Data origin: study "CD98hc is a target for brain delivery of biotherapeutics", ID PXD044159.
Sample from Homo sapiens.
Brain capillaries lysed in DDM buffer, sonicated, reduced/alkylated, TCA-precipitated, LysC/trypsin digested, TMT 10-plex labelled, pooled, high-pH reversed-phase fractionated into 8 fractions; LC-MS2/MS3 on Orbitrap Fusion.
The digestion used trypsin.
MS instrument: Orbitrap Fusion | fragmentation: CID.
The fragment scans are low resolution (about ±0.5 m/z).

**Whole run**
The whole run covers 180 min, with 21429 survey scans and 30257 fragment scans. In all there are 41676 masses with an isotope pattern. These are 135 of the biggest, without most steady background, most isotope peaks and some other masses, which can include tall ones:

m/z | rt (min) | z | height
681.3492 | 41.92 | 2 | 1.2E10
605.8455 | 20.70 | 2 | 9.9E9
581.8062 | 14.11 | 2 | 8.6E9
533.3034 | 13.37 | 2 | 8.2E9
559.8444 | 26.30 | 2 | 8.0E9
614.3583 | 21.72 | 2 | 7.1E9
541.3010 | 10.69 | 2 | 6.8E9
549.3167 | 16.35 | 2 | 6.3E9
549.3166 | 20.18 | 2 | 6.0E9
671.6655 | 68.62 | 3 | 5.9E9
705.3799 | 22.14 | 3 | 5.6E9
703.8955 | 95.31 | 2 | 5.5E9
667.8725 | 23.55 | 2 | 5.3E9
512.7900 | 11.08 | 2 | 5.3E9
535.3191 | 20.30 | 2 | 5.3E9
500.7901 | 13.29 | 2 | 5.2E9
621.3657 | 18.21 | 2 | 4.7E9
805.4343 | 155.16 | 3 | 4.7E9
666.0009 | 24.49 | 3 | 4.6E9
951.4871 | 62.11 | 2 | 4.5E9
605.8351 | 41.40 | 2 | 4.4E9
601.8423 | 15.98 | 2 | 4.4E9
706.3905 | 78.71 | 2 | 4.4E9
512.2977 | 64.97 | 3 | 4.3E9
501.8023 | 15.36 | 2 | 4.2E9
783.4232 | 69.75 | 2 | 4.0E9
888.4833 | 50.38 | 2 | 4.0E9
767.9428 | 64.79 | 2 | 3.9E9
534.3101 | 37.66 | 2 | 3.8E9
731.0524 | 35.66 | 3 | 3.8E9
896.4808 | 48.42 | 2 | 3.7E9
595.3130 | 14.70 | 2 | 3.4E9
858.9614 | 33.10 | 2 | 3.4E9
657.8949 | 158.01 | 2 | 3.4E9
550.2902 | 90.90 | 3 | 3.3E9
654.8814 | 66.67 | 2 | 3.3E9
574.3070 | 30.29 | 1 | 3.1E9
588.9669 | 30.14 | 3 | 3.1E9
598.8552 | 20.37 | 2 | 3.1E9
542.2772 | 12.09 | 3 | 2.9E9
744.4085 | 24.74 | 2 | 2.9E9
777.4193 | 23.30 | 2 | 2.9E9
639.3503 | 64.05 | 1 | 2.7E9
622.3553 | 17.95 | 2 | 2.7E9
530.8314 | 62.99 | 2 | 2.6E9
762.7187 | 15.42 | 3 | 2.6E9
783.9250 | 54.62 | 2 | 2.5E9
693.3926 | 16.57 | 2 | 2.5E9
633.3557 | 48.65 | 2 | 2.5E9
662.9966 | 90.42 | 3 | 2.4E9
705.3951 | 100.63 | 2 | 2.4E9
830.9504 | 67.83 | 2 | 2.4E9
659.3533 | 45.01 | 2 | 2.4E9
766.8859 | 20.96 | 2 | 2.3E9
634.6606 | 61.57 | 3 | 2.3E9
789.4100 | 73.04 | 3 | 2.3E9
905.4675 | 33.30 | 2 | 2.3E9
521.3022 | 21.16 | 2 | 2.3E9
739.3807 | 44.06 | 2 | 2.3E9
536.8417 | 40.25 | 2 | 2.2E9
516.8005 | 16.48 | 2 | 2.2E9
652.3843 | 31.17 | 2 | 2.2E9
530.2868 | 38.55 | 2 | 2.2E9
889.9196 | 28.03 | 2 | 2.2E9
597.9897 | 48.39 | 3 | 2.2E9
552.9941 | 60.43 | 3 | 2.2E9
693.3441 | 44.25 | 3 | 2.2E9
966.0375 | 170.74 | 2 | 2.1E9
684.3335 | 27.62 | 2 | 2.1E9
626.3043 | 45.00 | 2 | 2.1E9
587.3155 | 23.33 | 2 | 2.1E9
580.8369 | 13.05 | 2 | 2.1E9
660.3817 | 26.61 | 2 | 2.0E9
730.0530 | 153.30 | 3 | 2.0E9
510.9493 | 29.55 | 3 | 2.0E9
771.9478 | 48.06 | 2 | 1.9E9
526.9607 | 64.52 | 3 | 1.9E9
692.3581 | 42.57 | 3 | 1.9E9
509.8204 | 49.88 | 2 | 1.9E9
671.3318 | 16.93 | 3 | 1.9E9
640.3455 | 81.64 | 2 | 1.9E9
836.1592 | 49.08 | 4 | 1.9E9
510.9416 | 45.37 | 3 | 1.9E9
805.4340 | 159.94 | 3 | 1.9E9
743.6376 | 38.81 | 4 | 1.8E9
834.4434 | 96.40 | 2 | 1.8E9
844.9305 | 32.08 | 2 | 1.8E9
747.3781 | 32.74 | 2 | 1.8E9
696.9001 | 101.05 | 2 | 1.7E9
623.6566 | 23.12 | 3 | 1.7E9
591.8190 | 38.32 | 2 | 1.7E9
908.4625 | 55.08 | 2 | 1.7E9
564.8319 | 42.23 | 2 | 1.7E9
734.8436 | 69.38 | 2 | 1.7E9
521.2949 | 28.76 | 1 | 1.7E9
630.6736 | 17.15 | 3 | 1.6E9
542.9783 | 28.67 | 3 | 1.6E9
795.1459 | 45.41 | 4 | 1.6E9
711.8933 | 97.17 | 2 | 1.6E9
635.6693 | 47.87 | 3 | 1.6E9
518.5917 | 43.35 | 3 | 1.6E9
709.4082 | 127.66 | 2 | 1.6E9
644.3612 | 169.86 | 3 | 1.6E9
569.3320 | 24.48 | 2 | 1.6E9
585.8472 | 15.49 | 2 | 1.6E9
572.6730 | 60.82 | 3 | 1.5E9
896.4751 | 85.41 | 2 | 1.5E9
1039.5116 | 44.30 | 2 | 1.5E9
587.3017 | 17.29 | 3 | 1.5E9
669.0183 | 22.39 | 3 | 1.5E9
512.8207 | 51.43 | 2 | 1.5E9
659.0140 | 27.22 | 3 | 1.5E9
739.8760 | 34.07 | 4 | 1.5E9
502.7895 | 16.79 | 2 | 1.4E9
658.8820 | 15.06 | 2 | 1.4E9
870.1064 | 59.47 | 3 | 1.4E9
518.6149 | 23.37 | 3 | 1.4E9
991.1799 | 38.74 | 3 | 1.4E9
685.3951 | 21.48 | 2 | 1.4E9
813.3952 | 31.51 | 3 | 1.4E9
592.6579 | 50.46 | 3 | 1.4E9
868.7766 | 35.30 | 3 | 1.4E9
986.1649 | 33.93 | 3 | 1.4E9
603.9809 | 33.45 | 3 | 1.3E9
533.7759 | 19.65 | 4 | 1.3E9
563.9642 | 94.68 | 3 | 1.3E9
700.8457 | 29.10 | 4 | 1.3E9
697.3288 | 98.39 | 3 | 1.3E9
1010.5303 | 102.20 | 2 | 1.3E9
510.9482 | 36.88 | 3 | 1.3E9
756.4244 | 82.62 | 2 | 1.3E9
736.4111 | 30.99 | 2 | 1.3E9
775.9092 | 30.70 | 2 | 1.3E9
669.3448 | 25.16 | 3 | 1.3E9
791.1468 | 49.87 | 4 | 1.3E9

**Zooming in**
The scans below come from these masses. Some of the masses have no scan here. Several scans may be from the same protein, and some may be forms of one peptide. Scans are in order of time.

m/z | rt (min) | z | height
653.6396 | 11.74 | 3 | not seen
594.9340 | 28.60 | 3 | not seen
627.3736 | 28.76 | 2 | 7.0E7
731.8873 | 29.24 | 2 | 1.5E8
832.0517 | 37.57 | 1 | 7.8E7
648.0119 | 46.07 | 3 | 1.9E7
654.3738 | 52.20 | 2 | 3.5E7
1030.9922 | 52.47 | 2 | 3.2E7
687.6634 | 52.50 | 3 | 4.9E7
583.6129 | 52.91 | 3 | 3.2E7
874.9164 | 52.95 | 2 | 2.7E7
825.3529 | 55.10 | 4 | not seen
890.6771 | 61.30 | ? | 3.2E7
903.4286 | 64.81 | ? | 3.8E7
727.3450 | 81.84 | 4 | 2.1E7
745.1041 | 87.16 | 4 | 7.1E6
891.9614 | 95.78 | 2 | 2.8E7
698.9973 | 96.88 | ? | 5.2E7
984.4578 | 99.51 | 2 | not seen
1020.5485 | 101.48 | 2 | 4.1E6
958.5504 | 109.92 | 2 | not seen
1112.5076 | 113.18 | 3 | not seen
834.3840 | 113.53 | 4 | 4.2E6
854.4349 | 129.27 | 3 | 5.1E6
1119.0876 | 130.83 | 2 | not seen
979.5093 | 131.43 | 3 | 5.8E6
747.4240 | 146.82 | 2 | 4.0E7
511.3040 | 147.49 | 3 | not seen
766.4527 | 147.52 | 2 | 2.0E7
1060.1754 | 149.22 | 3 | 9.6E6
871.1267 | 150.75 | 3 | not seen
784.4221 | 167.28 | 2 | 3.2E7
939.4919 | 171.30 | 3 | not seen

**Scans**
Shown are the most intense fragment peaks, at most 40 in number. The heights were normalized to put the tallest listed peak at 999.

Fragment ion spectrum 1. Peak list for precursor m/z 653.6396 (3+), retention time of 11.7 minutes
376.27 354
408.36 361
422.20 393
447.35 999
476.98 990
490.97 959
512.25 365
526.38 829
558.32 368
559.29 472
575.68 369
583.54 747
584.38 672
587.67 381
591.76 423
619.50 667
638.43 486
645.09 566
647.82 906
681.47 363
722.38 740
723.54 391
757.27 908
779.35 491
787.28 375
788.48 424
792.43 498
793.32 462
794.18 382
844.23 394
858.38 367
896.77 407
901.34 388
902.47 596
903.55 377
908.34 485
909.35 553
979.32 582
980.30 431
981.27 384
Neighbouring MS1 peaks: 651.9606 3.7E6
Assignment: (tmt)-C(cam)VC(cam)HGHADAC(cam)DAK(tmt)
ID confidence: 99%
Interpreted peaks: 376.27 -> y1 | 447.35 -> y2 | 490.97 -> b6++ or y11+++ | 526.38 -> b7++ | 583.54 -> b8++ | 587.67 -> y9++ | 619.50 -> b9++ | 647.82 -> p-H2O+++ | 722.38 -> y4 | 723.54 -> y4 iso1 | 792.43 -> b12++ | 908.34 -> y6 | 979.32 -> y7

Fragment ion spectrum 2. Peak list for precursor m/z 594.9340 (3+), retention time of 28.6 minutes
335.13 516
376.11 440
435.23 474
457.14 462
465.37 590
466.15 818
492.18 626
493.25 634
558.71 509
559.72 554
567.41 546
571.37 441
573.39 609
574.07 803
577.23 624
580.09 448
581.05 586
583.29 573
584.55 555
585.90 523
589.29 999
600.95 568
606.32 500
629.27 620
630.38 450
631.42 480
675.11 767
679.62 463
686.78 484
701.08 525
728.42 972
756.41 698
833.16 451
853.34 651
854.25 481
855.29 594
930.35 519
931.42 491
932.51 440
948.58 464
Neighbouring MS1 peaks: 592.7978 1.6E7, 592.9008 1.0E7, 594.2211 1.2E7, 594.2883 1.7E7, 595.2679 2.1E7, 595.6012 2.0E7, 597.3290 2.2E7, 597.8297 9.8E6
Assignment: (tmt)-C(cam)DTC(cam)SPGFHGYPR
ID confidence: 99%
Interpreted peaks: 435.23 -> y3 | 466.15 -> y8++ | 492.18 -> y4 | 606.32 -> b3 | 629.27 -> y5 | 675.11 -> b10++ | 756.41 -> b11++ | 853.34 -> b5 | 930.35 -> y8

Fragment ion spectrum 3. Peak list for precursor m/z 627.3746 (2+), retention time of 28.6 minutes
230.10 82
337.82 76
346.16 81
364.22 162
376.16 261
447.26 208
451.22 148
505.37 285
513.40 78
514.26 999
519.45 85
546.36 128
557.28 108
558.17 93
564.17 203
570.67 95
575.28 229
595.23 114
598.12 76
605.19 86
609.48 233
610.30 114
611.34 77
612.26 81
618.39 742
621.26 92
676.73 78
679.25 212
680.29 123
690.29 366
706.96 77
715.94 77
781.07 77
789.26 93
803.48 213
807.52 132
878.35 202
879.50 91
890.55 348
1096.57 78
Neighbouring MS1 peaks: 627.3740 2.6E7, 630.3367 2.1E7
Assignment: LLHSLDQAK(tmt)
ID confidence: 99%
Interpreted peaks: 346.16 -> b3-H2O | 364.22 -> b3 | 376.16 -> y1 | 447.26 -> y2 | 451.22 -> b4 | 505.37 -> y7-H2O++ | 514.26 -> y7++ | 546.36 -> b5-H2O | 557.28 -> y3-H2O | 564.17 -> b5 | 570.67 -> y8++ | 575.28 -> y3 | 618.39 -> p-H2O++ | 679.25 -> b6 | 680.29 -> b6 iso1 | 690.29 -> y4 | 789.26 -> b7-H2O | 803.48 -> y5 | 807.52 -> b7 | 878.35 -> b8 | 879.50 -> b8 iso1 | 890.55 -> y6

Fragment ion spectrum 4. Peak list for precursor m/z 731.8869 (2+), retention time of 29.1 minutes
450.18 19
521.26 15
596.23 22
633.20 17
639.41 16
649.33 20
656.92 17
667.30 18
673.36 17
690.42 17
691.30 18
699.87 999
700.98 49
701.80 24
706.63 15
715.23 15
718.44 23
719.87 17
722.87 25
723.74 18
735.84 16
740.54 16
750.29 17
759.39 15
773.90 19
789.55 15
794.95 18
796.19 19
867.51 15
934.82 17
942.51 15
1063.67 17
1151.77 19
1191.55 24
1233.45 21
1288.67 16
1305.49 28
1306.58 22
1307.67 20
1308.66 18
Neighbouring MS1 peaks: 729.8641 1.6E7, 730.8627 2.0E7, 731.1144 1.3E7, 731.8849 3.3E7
Assignment: (tmt)-GYAQM(ox)APVQPR
ID confidence: 90%
Interpreted peaks: 596.23 -> y5 | 722.87 -> p-H2O++ | 1191.55 -> b9

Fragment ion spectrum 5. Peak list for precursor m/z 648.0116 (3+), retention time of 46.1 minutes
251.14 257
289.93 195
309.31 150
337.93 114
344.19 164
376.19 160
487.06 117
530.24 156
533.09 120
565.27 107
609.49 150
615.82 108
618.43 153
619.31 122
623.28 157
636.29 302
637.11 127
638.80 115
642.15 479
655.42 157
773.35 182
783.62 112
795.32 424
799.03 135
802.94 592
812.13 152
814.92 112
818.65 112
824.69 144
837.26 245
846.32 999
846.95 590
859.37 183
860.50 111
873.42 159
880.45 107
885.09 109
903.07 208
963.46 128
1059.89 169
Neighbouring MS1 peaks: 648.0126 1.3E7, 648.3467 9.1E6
Assignment: HLSPYATLTVGDSSHK(tmt)
ID confidence: 99%
Interpreted peaks: 251.14 -> b2 | 344.19 -> y4++ | 376.19 -> y1 | 530.24 -> y8++ | 642.15 -> p-H2O+++ | 802.94 -> y13++ | 846.32 -> y14++ | 859.37 -> y6 | 860.50 -> y6 iso1 | 903.07 -> y15++

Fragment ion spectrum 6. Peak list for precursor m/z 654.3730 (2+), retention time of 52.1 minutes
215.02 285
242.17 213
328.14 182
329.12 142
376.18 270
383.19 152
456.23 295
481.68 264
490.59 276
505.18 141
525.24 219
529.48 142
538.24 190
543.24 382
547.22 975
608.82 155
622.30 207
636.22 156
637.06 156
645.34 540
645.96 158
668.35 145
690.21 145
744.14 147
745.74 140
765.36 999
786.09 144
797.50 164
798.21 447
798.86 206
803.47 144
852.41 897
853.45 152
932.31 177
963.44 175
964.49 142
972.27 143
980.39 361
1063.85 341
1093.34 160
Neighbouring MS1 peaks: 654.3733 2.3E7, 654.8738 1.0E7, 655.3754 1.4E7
Assignment: TIIQSPYEK(tmt)
ID confidence: 99%
Interpreted peaks: 215.02 -> b2 | 328.14 -> b3 | 376.18 -> y1 | 383.19 -> y4++ | 456.23 -> b4 | 490.59 -> y6++ | 505.18 -> y2 | 525.24 -> b5-H2O | 543.24 -> b5 | 547.22 -> y7++ | 622.30 -> b6-H2O | 645.34 -> p-H2O++ | 668.35 -> y3 | 765.36 -> y4 | 803.47 -> b7 | 852.41 -> y5 | 853.45 -> y5 iso1 | 932.31 -> b8 | 963.44 -> y6-NH3 | 980.39 -> y6

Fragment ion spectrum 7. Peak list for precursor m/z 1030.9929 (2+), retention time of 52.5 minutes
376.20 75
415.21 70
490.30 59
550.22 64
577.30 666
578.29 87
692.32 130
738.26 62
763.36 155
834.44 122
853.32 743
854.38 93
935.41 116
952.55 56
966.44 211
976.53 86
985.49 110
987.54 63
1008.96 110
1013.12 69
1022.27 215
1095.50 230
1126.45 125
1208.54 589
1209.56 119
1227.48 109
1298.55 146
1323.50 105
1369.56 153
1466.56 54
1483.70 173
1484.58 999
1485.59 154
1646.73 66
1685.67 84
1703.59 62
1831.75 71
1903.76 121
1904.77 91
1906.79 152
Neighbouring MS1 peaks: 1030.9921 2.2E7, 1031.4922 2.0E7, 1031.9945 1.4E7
Assignment: (tmt)-GQYC(cam)DIC(cam)TAAN(deam)SNK(tmt)
ID confidence: 99%
Interpreted peaks: 376.20 -> y1 | 415.21 -> b2 | 490.30 -> y2 | 550.22 -> a3 | 577.30 -> y3 | 578.29 -> b3 | 692.32 -> y4 | 738.26 -> b4 | 763.36 -> y5 | 834.44 -> y6 | 853.32 -> b5 | 854.38 -> b5 iso1 | 935.41 -> y7 | 966.44 -> b6 | 1022.27 -> p-H2O++ | 1095.50 -> y8 | 1126.45 -> b7 | 1208.54 -> y9 | 1209.56 -> y9 iso1 | 1227.48 -> b8 | 1298.55 -> b9 | 1323.50 -> y10 | 1369.56 -> b10 | 1483.70 -> y11 | 1484.58 -> b11 | 1485.59 -> b11 iso1 | 1646.73 -> y12 | 1685.67 -> b13

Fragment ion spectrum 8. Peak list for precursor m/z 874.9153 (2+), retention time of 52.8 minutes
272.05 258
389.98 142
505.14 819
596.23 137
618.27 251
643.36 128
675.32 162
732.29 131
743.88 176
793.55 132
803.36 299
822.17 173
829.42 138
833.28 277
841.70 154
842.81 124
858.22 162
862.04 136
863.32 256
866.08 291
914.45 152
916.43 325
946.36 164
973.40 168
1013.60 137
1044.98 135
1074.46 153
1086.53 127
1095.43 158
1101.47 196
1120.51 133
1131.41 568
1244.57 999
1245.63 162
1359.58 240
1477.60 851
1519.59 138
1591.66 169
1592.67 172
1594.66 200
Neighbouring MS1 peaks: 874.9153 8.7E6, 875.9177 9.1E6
Assignment: (tmt)-C(cam)DIGGALGQSC(cam)EPR
ID confidence: 99%
Interpreted peaks: 272.05 -> y2 | 505.14 -> b2 | 618.27 -> b3 | 675.32 -> b4 | 732.29 -> b5 | 803.36 -> b6 | 833.28 -> y7 | 866.08 -> p-H2O++ | 916.43 -> b7 | 946.36 -> y8 | 973.40 -> b8 | 1074.46 -> y10 | 1101.47 -> b9 | 1131.41 -> y11 | 1244.57 -> y12 | 1245.63 -> y12 iso1 | 1359.58 -> y13 | 1477.60 -> b12

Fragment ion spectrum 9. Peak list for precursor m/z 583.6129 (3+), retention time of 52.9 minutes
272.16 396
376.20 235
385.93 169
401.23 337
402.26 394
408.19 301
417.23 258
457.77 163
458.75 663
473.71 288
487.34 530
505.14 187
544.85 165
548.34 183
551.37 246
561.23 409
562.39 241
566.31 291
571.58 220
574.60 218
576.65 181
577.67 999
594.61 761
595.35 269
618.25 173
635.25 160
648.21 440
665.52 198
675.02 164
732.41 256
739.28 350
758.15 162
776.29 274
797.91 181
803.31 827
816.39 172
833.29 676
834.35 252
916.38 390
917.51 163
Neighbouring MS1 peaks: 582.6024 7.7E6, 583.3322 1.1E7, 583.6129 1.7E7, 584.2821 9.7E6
Same neutral mass as scan 8, at another charge and at about the same time. Shared peaks include scan 8's b2, b3, b5, b6, b7, y2 and y7.
Assignment: (tmt)-C(cam)DIGGALGQSC(cam)EPR
ID confidence: 99%
Interpreted peaks: 272.16 -> y2 | 401.23 -> y3 | 417.23 -> y7++ | 458.75 -> b7++ | 473.71 -> y8++ | 487.34 -> b8++ | 505.14 -> b2 | 551.37 -> b9++ | 561.23 -> y4 | 566.31 -> y11++ | 577.67 -> p-H2O+++ | 594.61 -> b10++ | 618.25 -> b3 | 648.21 -> y5 | 675.02 -> b11++ | 732.41 -> b5 | 739.28 -> b12++ | 776.29 -> y6 | 803.31 -> b6 | 833.29 -> y7 | 834.35 -> y7 iso1 | 916.38 -> b7 | 917.51 -> b7 iso1

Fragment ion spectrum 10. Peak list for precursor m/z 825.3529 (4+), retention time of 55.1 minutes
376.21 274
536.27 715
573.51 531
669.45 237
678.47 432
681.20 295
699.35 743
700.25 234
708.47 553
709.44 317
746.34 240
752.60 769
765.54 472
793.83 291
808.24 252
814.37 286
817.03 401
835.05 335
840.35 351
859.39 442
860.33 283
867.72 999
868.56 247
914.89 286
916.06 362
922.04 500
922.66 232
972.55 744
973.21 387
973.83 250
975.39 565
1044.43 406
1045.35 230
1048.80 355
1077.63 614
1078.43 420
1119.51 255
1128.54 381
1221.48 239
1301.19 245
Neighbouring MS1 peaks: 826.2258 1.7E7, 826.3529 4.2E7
Assignment: C(cam)RPC(cam)DC(cam)HEAGTAPGVC(cam)DPLTGQC(cam)YC(cam)K(tmt)
ID confidence: 90%
Interpreted peaks: 376.21 -> y1 | 536.27 -> y2 | 573.51 -> y7++ | 678.47 -> y9++ | 681.20 -> b18+++ or y3-H2O | 699.35 -> y3 | 700.25 -> y3 iso1 | 708.47 -> b12++ | 752.60 -> b20+++ | 814.37 -> b22+++ | 835.05 -> b15++ | 859.39 -> y4 | 860.33 -> y4 iso1 | 867.72 -> b23+++ | 914.89 -> b16++ | 922.04 -> b24+++ | 972.55 -> b17++ | 975.39 -> b25+++ | 1044.43 -> y6 | 1045.35 -> y6 iso1 | 1077.63 -> b19++

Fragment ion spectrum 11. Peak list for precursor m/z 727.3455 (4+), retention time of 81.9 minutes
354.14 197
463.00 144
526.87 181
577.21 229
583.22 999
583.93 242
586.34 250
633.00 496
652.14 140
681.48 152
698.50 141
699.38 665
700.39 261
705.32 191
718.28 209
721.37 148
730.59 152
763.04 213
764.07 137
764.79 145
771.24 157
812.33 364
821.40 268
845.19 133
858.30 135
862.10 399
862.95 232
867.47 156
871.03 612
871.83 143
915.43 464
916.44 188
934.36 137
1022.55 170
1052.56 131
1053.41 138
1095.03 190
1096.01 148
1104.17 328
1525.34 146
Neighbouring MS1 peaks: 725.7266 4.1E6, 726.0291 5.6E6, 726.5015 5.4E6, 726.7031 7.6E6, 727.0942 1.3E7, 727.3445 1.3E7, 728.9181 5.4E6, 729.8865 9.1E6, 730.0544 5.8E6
Assignment: (tmt)-EQVLPAGQIVNC(cam)DC(cam)SAAGTQGNAC(cam)R via the M+1 peak
ID confidence: 90%
Interpreted peaks: 526.87 -> b8++ | 577.21 -> y5 | 583.22 -> b9++ | 586.34 -> b3 | 633.00 -> b10++ | 681.48 -> b4-H2O | 699.38 -> b4 | 700.39 -> b4 iso1 | 705.32 -> y6 | 812.33 -> y15-H2O++ | 821.40 -> y15++ | 867.47 -> b6 | 871.03 -> y16++ | 934.36 -> y9 | 1052.56 -> b8 | 1095.03 -> y21-H2O++ | 1104.17 -> y21++

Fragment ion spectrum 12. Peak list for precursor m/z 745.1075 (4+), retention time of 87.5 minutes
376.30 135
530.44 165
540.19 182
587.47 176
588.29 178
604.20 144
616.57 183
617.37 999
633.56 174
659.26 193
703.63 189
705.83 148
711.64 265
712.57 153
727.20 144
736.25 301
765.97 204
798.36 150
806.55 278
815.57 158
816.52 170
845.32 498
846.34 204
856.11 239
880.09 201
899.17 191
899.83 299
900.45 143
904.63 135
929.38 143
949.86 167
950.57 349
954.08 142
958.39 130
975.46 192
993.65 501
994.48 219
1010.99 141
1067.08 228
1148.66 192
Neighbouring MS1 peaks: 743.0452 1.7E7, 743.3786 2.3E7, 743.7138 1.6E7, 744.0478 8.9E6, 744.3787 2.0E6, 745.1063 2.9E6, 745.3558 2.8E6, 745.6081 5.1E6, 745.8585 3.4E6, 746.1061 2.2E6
Assignment: (tmt)-ADDGAGEFSTSVTRPSVLC(cam)DGQWHR
ID confidence: 99%
Interpreted peaks: 588.29 -> b4 | 659.26 -> b5 | 798.36 -> y6 | 806.55 -> y13++ | 816.52 -> y22+++ | 845.32 -> b7 | 846.34 -> b7 iso1 | 856.11 -> y14++ | 899.83 -> y15++ | 904.63 -> b16++ | 949.86 -> y16++ | 954.08 -> b17++ | 958.39 -> y7 | 993.65 -> y17++ | 1010.99 -> b18++ | 1067.08 -> y18++

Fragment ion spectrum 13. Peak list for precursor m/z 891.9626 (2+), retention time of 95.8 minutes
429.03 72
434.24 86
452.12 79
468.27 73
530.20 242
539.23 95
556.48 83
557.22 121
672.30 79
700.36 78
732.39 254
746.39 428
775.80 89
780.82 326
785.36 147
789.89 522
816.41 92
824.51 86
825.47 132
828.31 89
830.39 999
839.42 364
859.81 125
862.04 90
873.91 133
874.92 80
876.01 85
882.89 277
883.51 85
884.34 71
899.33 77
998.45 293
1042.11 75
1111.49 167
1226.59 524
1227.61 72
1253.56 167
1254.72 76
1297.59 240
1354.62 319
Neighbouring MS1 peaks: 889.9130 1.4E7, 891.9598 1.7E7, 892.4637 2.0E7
Assignment: (tmt)-GQDLGQAVLDAGHSVS
ID confidence: 99%
Interpreted peaks: 429.03 -> y4 | 468.27 -> y5-H2O | 530.20 -> b3 | 539.23 -> y6-H2O | 557.22 -> y6 | 700.36 -> b5 | 746.39 -> b13++ | 785.36 -> y8 | 789.89 -> b14++ | 828.31 -> b6 | 839.42 -> b15++ | 882.89 -> p-H2O++ | 899.33 -> b7 | 998.45 -> b8 | 1111.49 -> b9 | 1226.59 -> b10 | 1227.61 -> b10 iso1 | 1253.56 -> y13 | 1254.72 -> y13 iso1 | 1297.59 -> b11 | 1354.62 -> b12

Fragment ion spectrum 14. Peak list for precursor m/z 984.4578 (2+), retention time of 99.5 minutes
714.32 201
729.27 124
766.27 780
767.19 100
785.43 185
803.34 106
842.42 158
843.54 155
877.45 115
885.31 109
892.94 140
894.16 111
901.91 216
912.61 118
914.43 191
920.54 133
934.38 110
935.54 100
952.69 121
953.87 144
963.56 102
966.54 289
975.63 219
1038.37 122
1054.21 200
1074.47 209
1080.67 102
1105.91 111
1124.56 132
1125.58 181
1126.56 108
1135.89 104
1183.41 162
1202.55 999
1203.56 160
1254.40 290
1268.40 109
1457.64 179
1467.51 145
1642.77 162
Assignment: (tmt)-GTLGGVAEC(cam)QPGTGQC(cam)F
ID confidence: 99%
Interpreted peaks: 714.32 -> b6 | 766.27 -> y7 | 767.19 -> y7 iso1 | 785.43 -> b7 | 914.43 -> b8 | 975.63 -> p-H2O++ | 1054.21 -> y9 | 1074.47 -> b9 | 1183.41 -> y10 | 1202.55 -> b10 | 1203.56 -> b10 iso1 | 1254.40 -> y11 | 1457.64 -> b13 | 1467.51 -> y14 | 1642.77 -> b15

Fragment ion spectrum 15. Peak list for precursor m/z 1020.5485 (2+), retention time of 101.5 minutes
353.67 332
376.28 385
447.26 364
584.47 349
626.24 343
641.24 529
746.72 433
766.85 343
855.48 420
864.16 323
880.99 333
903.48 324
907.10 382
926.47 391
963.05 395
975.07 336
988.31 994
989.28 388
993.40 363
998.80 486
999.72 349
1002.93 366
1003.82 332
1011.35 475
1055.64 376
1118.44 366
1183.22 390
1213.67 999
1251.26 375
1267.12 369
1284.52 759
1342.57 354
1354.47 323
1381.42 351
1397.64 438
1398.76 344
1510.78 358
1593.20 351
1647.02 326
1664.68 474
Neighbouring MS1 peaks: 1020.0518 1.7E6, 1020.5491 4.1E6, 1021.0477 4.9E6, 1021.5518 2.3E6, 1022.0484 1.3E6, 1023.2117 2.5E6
Assignment: DQASQLLAGTEATLGHAK(tmt)
ID confidence: 99%
Interpreted peaks: 376.28 -> y1 | 447.26 -> y2 | 584.47 -> y3 | 626.24 -> b6-NH3 | 641.24 -> y4 | 855.48 -> y6 | 926.47 -> y7 | 963.05 -> y17++ | 1011.35 -> p-H2O++ | 1055.64 -> y8 | 1213.67 -> y10 | 1284.52 -> y11 | 1397.64 -> y12 | 1398.76 -> y12 iso1 | 1510.78 -> y13 | 1664.68 -> b17

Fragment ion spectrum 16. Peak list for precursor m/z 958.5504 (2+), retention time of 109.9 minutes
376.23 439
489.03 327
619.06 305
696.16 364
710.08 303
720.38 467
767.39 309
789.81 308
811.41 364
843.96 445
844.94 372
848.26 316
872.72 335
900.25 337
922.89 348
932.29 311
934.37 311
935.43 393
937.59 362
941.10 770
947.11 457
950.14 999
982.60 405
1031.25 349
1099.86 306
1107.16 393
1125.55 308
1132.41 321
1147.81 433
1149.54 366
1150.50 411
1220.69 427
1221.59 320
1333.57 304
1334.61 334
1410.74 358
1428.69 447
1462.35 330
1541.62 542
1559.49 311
Assignment: NEIIILANTTNTELK(tmt)
ID confidence: 99%
Interpreted peaks: 376.23 -> y1 | 696.16 -> b6 | 767.39 -> b7 | 934.37 -> y6 | 982.60 -> b9 | 1149.54 -> y8 | 1220.69 -> y9 | 1221.59 -> y9 iso1 | 1333.57 -> y10

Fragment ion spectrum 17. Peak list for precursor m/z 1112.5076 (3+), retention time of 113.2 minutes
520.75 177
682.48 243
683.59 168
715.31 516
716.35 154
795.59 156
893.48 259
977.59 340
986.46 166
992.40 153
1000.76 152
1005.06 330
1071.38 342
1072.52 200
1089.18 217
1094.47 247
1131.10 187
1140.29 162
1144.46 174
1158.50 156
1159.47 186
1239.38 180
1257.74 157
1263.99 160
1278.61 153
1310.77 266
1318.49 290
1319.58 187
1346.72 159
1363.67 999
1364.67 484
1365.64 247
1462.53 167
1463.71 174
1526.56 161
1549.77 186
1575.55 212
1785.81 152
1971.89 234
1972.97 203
Assignment: (tmt)-DDPSAPC(cam)VSC(cam)PC(cam)PLSVPSNNFAEGC(cam)VLR via the M+1 peak
ID confidence: 35%
Interpreted peaks: 682.48 -> y12++ | 715.31 -> b5 | 716.35 -> b5 iso1 | 893.48 -> b14++ | 977.59 -> b16-H2O++ | 986.46 -> b16++ | 1071.38 -> b8 | 1072.52 -> b8 iso1 | 1089.18 -> y19++ | 1158.50 -> b9 | 1310.77 -> y23++ | 1318.49 -> b10 | 1319.58 -> b10 iso1 | 1363.67 -> y12 | 1364.67 -> y12 iso1 | 1462.53 -> y13 | 1463.71 -> y13 iso1 | 1549.77 -> y14 | 1575.55 -> b12 | 1785.81 -> b14 | 1971.89 -> b16 | 1972.97 -> b16 iso1

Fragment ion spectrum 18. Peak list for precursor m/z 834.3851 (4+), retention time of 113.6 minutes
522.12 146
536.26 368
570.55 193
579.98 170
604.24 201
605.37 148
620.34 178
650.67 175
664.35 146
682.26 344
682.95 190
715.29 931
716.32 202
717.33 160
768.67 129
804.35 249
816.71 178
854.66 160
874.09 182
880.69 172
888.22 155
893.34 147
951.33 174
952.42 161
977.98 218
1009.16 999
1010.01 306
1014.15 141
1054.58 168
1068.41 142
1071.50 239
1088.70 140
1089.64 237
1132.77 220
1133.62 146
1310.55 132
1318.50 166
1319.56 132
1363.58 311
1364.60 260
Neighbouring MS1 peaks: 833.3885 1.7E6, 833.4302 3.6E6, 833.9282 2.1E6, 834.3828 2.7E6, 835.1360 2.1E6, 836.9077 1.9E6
Assignment: (tmt)-DDPSAPC(cam)VSC(cam)PC(cam)PLSVPSNNFAEGC(cam)VLR
ID confidence: 90%
Interpreted peaks: 536.26 -> b8++ | 604.24 -> y5 | 682.26 -> y12++ | 715.29 -> b5 | 804.35 -> y7 | 880.69 -> y16++ | 893.34 -> b14++ | 951.33 -> y8 | 1009.16 -> y18++ | 1071.50 -> b8 | 1132.77 -> y20++ | 1310.55 -> y23++ | 1318.50 -> b10 | 1319.56 -> b10 iso1 | 1363.58 -> y12 | 1364.60 -> y12 iso1

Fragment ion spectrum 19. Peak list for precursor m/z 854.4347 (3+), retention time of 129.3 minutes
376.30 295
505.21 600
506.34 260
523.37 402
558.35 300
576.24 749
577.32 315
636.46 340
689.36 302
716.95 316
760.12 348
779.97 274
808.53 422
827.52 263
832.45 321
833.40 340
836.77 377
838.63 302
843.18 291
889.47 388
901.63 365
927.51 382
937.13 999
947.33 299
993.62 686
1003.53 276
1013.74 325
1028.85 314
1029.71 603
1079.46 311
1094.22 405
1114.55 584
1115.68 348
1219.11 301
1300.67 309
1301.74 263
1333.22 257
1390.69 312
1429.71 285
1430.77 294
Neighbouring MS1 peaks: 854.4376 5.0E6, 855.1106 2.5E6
Assignment: (tmt)-VQEQLSSLWEENQ(deam)ALATQTR
ID confidence: 95%
Interpreted peaks: 505.21 -> y4 | 506.34 -> y4 iso1 | 576.24 -> y5 | 577.32 -> y5 iso1 | 689.36 -> y6 | 779.97 -> b11++ | 827.52 -> b5 | 836.77 -> b12++ | 889.47 -> y8 | 901.63 -> b13++ | 937.13 -> b14++ | 993.62 -> b15++ | 1003.53 -> y9 | 1028.85 -> b16++ | 1079.46 -> b17++ | 1114.55 -> b8 | 1115.68 -> b8 iso1 | 1300.67 -> b9 | 1301.74 -> b9 iso1 | 1429.71 -> b10

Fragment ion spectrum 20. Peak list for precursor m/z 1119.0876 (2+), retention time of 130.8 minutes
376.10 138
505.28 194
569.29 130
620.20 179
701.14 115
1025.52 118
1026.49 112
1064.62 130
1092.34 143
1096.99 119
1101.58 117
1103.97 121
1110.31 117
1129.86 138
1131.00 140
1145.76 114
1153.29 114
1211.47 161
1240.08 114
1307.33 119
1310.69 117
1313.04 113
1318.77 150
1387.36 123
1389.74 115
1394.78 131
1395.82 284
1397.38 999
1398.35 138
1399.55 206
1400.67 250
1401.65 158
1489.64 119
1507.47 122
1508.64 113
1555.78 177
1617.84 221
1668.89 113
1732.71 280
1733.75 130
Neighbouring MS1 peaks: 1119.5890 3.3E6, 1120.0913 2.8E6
Assignment: (tmt)-PNQISGTVFSELDDEK(tmt)
ID confidence: 99%
Interpreted peaks: 376.10 -> y1 | 505.28 -> y2 | 569.29 -> b3 | 620.20 -> y3 | 1064.62 -> y7 | 1110.31 -> p-H2O++ | 1211.47 -> y8 | 1310.69 -> y9 | 1389.74 -> b11 | 1555.78 -> y12 | 1617.84 -> b13 | 1668.89 -> y13 | 1732.71 -> b14 | 1733.75 -> b14 iso1

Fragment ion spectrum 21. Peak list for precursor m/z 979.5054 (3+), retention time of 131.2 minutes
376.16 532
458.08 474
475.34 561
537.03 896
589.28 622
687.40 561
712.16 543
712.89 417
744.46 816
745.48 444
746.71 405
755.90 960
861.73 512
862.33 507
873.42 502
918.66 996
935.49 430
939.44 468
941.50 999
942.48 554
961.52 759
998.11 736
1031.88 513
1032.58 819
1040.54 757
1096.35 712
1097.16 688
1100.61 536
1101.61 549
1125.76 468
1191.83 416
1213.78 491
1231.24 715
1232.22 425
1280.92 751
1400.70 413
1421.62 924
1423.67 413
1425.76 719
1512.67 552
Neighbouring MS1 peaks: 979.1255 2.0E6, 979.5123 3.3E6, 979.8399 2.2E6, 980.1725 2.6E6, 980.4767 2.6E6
Assignment: (tmt)-VEAPSLDVHMDSPDINIEGPDVK(tmt) via the M+1 peak
ID confidence: 80%
Interpreted peaks: 376.16 -> y1 | 475.34 -> y2 | 589.28 -> b9++ | 687.40 -> y4 | 712.16 -> b11++ | 744.46 -> y5 | 745.48 -> y5 iso1 | 755.90 -> b12++ | 861.73 -> b14++ | 873.42 -> y6 | 918.66 -> b15++ | 941.50 -> b7 | 942.48 -> b7 iso1 | 998.11 -> y16++ | 1031.88 -> b17++ | 1040.54 -> b8 | 1096.35 -> b18++ | 1100.61 -> y8 | 1213.78 -> y9 | 1231.24 -> b21++ | 1280.92 -> b22++ | 1423.67 -> b11 | 1425.76 -> y11 | 1512.67 -> y12

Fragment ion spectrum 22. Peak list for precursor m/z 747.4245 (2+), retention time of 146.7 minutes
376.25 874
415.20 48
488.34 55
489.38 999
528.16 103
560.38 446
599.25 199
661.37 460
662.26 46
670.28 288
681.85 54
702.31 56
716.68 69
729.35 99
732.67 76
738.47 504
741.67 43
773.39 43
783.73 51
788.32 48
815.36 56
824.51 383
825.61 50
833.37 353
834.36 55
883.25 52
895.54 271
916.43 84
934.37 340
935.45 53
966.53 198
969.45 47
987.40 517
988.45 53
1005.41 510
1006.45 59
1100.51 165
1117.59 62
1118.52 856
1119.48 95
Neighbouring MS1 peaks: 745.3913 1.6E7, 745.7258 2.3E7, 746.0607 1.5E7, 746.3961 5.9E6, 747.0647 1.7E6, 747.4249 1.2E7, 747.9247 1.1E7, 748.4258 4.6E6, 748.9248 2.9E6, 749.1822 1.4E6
Assignment: DLADLAAYTALK(tmt)
ID confidence: 99%
Interpreted peaks: 376.25 -> y1 | 415.20 -> b4 | 489.38 -> y2 | 528.16 -> b5 | 560.38 -> y3 | 599.25 -> b6 | 661.37 -> y4 | 662.26 -> y4 iso1 | 670.28 -> b7 | 738.47 -> p-H2O++ | 815.36 -> b8-H2O | 824.51 -> y5 | 825.61 -> y5 iso1 | 833.37 -> b8 | 834.36 -> b8 iso1 | 895.54 -> y6 | 916.43 -> b9-H2O | 934.37 -> b9 | 935.45 -> b9 iso1 | 966.53 -> y7 | 987.40 -> b10-H2O | 1005.41 -> b10 | 1006.45 -> b10 iso1 | 1100.51 -> b11-H2O | 1118.52 -> b11 | 1119.48 -> b11 iso1

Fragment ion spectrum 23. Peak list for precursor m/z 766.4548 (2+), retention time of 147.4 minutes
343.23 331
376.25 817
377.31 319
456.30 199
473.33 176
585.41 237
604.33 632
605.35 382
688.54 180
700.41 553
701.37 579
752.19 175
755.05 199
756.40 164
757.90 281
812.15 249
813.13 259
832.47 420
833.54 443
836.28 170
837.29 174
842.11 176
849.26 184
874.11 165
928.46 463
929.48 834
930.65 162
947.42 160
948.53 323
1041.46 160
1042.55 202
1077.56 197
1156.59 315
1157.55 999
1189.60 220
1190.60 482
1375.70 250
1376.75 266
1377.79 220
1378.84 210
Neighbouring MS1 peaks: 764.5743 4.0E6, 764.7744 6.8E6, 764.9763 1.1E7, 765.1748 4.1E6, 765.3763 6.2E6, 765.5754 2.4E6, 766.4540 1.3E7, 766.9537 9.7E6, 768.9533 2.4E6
Assignment: (tmt)-ILEDLDLDK(tmt)
ID confidence: 99%
Interpreted peaks: 343.23 -> b1 | 376.25 -> y1 | 456.30 -> b2 | 473.33 -> y2-H2O | 585.41 -> b3 | 604.33 -> y3 | 700.41 -> b4 | 832.47 -> y5 | 928.46 -> b6 | 947.42 -> y6 | 1041.46 -> b7 | 1156.59 -> b8 | 1189.60 -> y8

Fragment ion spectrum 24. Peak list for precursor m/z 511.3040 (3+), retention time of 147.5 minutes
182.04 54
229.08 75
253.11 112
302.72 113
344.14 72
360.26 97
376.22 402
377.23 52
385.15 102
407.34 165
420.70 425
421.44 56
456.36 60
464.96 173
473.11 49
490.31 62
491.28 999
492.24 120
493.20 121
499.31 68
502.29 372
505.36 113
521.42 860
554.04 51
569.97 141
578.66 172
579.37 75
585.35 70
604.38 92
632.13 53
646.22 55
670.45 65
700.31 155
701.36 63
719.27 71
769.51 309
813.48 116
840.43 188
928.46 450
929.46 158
The same neutral mass as scan 23, at another charge and at about the same time. Recurring here: scan 23's b2, b3, b4, b6, y1 and y3.
Assignment: (tmt)-ILEDLDLDK(tmt)
ID confidence: 99%
Interpreted peaks: 302.72 -> y3++ | 360.26 -> y4++ | 376.22 -> y1 | 377.23 -> y1 iso1 | 407.34 -> b5++ | 456.36 -> b2 | 464.96 -> b6++ | 491.28 -> y2 | 492.24 -> y2 iso1 | 505.36 -> p-H2O+++ | 521.42 -> b7++ | 569.97 -> b8-H2O++ | 578.66 -> b8++ | 585.35 -> b3 | 604.38 -> y3 | 700.31 -> b4 | 719.27 -> y4 | 813.48 -> b5 | 928.46 -> b6 | 929.46 -> b6 iso1

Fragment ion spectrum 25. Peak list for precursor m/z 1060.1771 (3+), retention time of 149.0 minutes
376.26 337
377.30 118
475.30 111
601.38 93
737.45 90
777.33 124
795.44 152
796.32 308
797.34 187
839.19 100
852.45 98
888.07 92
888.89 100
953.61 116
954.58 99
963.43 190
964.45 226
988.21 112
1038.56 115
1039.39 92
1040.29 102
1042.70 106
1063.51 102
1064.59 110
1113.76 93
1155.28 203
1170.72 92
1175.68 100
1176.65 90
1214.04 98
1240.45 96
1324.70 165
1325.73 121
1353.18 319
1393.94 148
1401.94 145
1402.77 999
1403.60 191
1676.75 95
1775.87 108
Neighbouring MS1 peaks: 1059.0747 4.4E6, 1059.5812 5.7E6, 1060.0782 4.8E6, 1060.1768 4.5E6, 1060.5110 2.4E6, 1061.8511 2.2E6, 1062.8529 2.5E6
Assignment: (tmt)-GGNVGYGEPSDQADVVMSMTTDDFVK(tmt) via the M+1 peak
ID confidence: 60%
Other candidates: (tmt)-GGNVGYGEPSDQ(deam)ADVVMSMTTDDFVK(tmt) - 20%
Interpreted peaks under the best match: 376.26 -> y1 | 377.30 -> y1 iso1 | 475.30 -> y2 | 737.45 -> y4 | 777.33 -> b6 | 852.45 -> y5 | 888.07 -> b16++ | 953.61 -> b17++ or y6 | 963.43 -> b8 | 988.21 -> b18-H2O++ | 1401.94 -> b25++ | 1403.60 -> y10

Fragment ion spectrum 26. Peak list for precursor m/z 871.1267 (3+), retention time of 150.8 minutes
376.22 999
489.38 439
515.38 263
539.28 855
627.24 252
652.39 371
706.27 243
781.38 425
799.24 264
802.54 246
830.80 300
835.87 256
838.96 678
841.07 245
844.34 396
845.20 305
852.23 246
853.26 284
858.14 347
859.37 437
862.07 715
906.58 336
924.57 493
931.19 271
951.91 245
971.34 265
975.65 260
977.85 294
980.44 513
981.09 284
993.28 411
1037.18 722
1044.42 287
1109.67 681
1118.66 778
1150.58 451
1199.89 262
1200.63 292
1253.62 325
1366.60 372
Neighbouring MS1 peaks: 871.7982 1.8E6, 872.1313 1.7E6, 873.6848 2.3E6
Assignment: VLVVDTPSIFESQADTQELYK(tmt)
ID confidence: 90%
Interpreted peaks: 376.22 -> y1 | 539.28 -> y2 | 627.24 -> b6 | 652.39 -> y3 | 706.27 -> y10++ | 781.38 -> y4 | 835.87 -> y12-NH3++ or y12-H2O++ | 844.34 -> y12++ | 852.23 -> b16++ | 924.57 -> b9 | 971.34 -> b18-H2O++ | 980.44 -> b18++ | 993.28 -> y15++ | 1037.18 -> b19++ | 1109.67 -> b20-H2O++ | 1118.66 -> b20++ | 1150.58 -> y18++ | 1199.89 -> y19++ | 1200.63 -> b11

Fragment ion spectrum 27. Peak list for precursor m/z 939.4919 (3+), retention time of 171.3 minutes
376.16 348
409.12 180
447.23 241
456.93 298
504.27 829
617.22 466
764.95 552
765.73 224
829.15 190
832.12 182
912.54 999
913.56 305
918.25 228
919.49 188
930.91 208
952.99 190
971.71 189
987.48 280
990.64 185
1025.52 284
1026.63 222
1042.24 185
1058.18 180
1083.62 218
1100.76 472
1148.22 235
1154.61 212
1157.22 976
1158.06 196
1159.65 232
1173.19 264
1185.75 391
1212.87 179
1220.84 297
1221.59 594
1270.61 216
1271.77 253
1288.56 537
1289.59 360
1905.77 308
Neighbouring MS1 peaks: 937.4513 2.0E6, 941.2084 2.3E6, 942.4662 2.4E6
Assignment: SILIDESTQATEPEC(cam)MVPVVLGAK(tmt)
ID confidence: 90%
Interpreted peaks: 376.16 -> y1 | 447.23 -> y2 | 456.93 -> y7++ | 504.27 -> y3 | 617.22 -> y4 | 764.95 -> y12++ | 829.15 -> y13++ or b15-H2O++ | 912.54 -> y7 | 913.56 -> y7 iso1 | 952.99 -> b17++ | 987.48 -> b9 | 1100.76 -> b20++ | 1148.22 -> b21-H2O++ | 1157.22 -> b21++ | 1159.65 -> b11 | 1185.75 -> b22++ | 1221.59 -> b23++ | 1270.61 -> b12-H2O | 1288.56 -> b12 | 1289.59 -> b12 iso1

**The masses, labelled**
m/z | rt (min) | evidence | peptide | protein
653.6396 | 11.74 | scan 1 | (tmt)-C(cam)VC(cam)HGHADAC(cam)DAK(tmt) | LAMA5
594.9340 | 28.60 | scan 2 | (tmt)-C(cam)DTC(cam)SPGFHGYPR | LAMA5
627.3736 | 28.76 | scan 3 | LLHSLDQAK(tmt) | LAMA5
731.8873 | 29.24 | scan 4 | (tmt)-GYAQM(ox)APVQPR | LAMA5
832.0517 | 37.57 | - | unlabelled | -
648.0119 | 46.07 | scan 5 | HLSPYATLTVGDSSHK(tmt) | ESYT1
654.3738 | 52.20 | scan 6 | TIIQSPYEK(tmt) | SNTB1
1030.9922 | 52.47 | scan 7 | (tmt)-GQYC(cam)DIC(cam)TAAN(deam)SNK(tmt) | LAMA5
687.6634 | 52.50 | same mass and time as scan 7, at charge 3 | (tmt)-GQYC(cam)DIC(cam)TAAN(deam)SNK(tmt) | LAMA5
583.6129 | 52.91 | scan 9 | (tmt)-C(cam)DIGGALGQSC(cam)EPR | LAMA5
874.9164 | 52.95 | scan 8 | (tmt)-C(cam)DIGGALGQSC(cam)EPR | LAMA5
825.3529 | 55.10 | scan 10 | C(cam)RPC(cam)DC(cam)HEAGTAPGVC(cam)DPLTGQC(cam)YC(cam)K(tmt) | LAMA5
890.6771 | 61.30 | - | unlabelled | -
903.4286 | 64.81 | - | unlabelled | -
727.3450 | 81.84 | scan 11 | (tmt)-EQVLPAGQIVNC(cam)DC(cam)SAAGTQGNAC(cam)R via the M+1 peak | LAMA5
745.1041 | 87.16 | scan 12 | (tmt)-ADDGAGEFSTSVTRPSVLC(cam)DGQWHR | LAMA5
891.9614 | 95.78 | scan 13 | (tmt)-GQDLGQAVLDAGHSVS | LAMA5
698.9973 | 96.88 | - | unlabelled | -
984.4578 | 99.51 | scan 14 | (tmt)-GTLGGVAEC(cam)QPGTGQC(cam)F | LAMA5
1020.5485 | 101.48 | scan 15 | DQASQLLAGTEATLGHAK(tmt) | LAMA5
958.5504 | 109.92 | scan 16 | NEIIILANTTNTELK(tmt) | TWF1
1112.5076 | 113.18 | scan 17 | (tmt)-DDPSAPC(cam)VSC(cam)PC(cam)PLSVPSNNFAEGC(cam)VLR via the M+1 peak (only a guess) | LAMA5, if the peptide is right
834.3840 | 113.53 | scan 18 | (tmt)-DDPSAPC(cam)VSC(cam)PC(cam)PLSVPSNNFAEGC(cam)VLR | LAMA5
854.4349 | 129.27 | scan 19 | (tmt)-VQEQLSSLWEENQ(deam)ALATQTR | LAMA5
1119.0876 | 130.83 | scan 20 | (tmt)-PNQISGTVFSELDDEK(tmt) | FMNL3
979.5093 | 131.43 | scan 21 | (tmt)-VEAPSLDVHMDSPDINIEGPDVK(tmt) via the M+1 peak (uncertain) | AHNAK, if the peptide is right
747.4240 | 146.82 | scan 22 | DLADLAAYTALK(tmt) | LAMA5
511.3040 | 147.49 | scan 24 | (tmt)-ILEDLDLDK(tmt) | FMNL3
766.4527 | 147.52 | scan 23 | (tmt)-ILEDLDLDK(tmt) | FMNL3
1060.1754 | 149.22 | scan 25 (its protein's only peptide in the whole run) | (tmt)-GGNVGYGEPSDQADVVMSMTTDDFVK(tmt) via the M+1 peak (uncertain) | HSDL2, if the peptide is right (rests on one peptide)
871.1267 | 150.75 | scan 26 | VLVVDTPSIFESQADTQELYK(tmt) | GIMAP5
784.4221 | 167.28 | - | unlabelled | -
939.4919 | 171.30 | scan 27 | SILIDESTQATEPEC(cam)MVPVVLGAK(tmt) | UPF1

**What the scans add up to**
- Scans 1, 2, 3, 4, 7, 8, 9, 10, 11, 12, 13, 14, 15, 18, 19 and 22: 15 peptides of Laminin subunit alpha-5 (LAMA5, O15230). These scans cover residues 100-113, 300-312, 483-507, 782-798, 831-844, 905-915, 1561-1599, 1904-1931, 2259-2276, 2352-2371, 2443-2451, 2669-2684, 2752-2763 and 3583-3607 of its 3695 residues. Scan 17 may belong here too.
- Scans 20, 23 and 24: 2 peptides of Formin-like protein 3 (FMNL3, Q8IVF7). These scans cover residues 581-605 of its 1028 residues.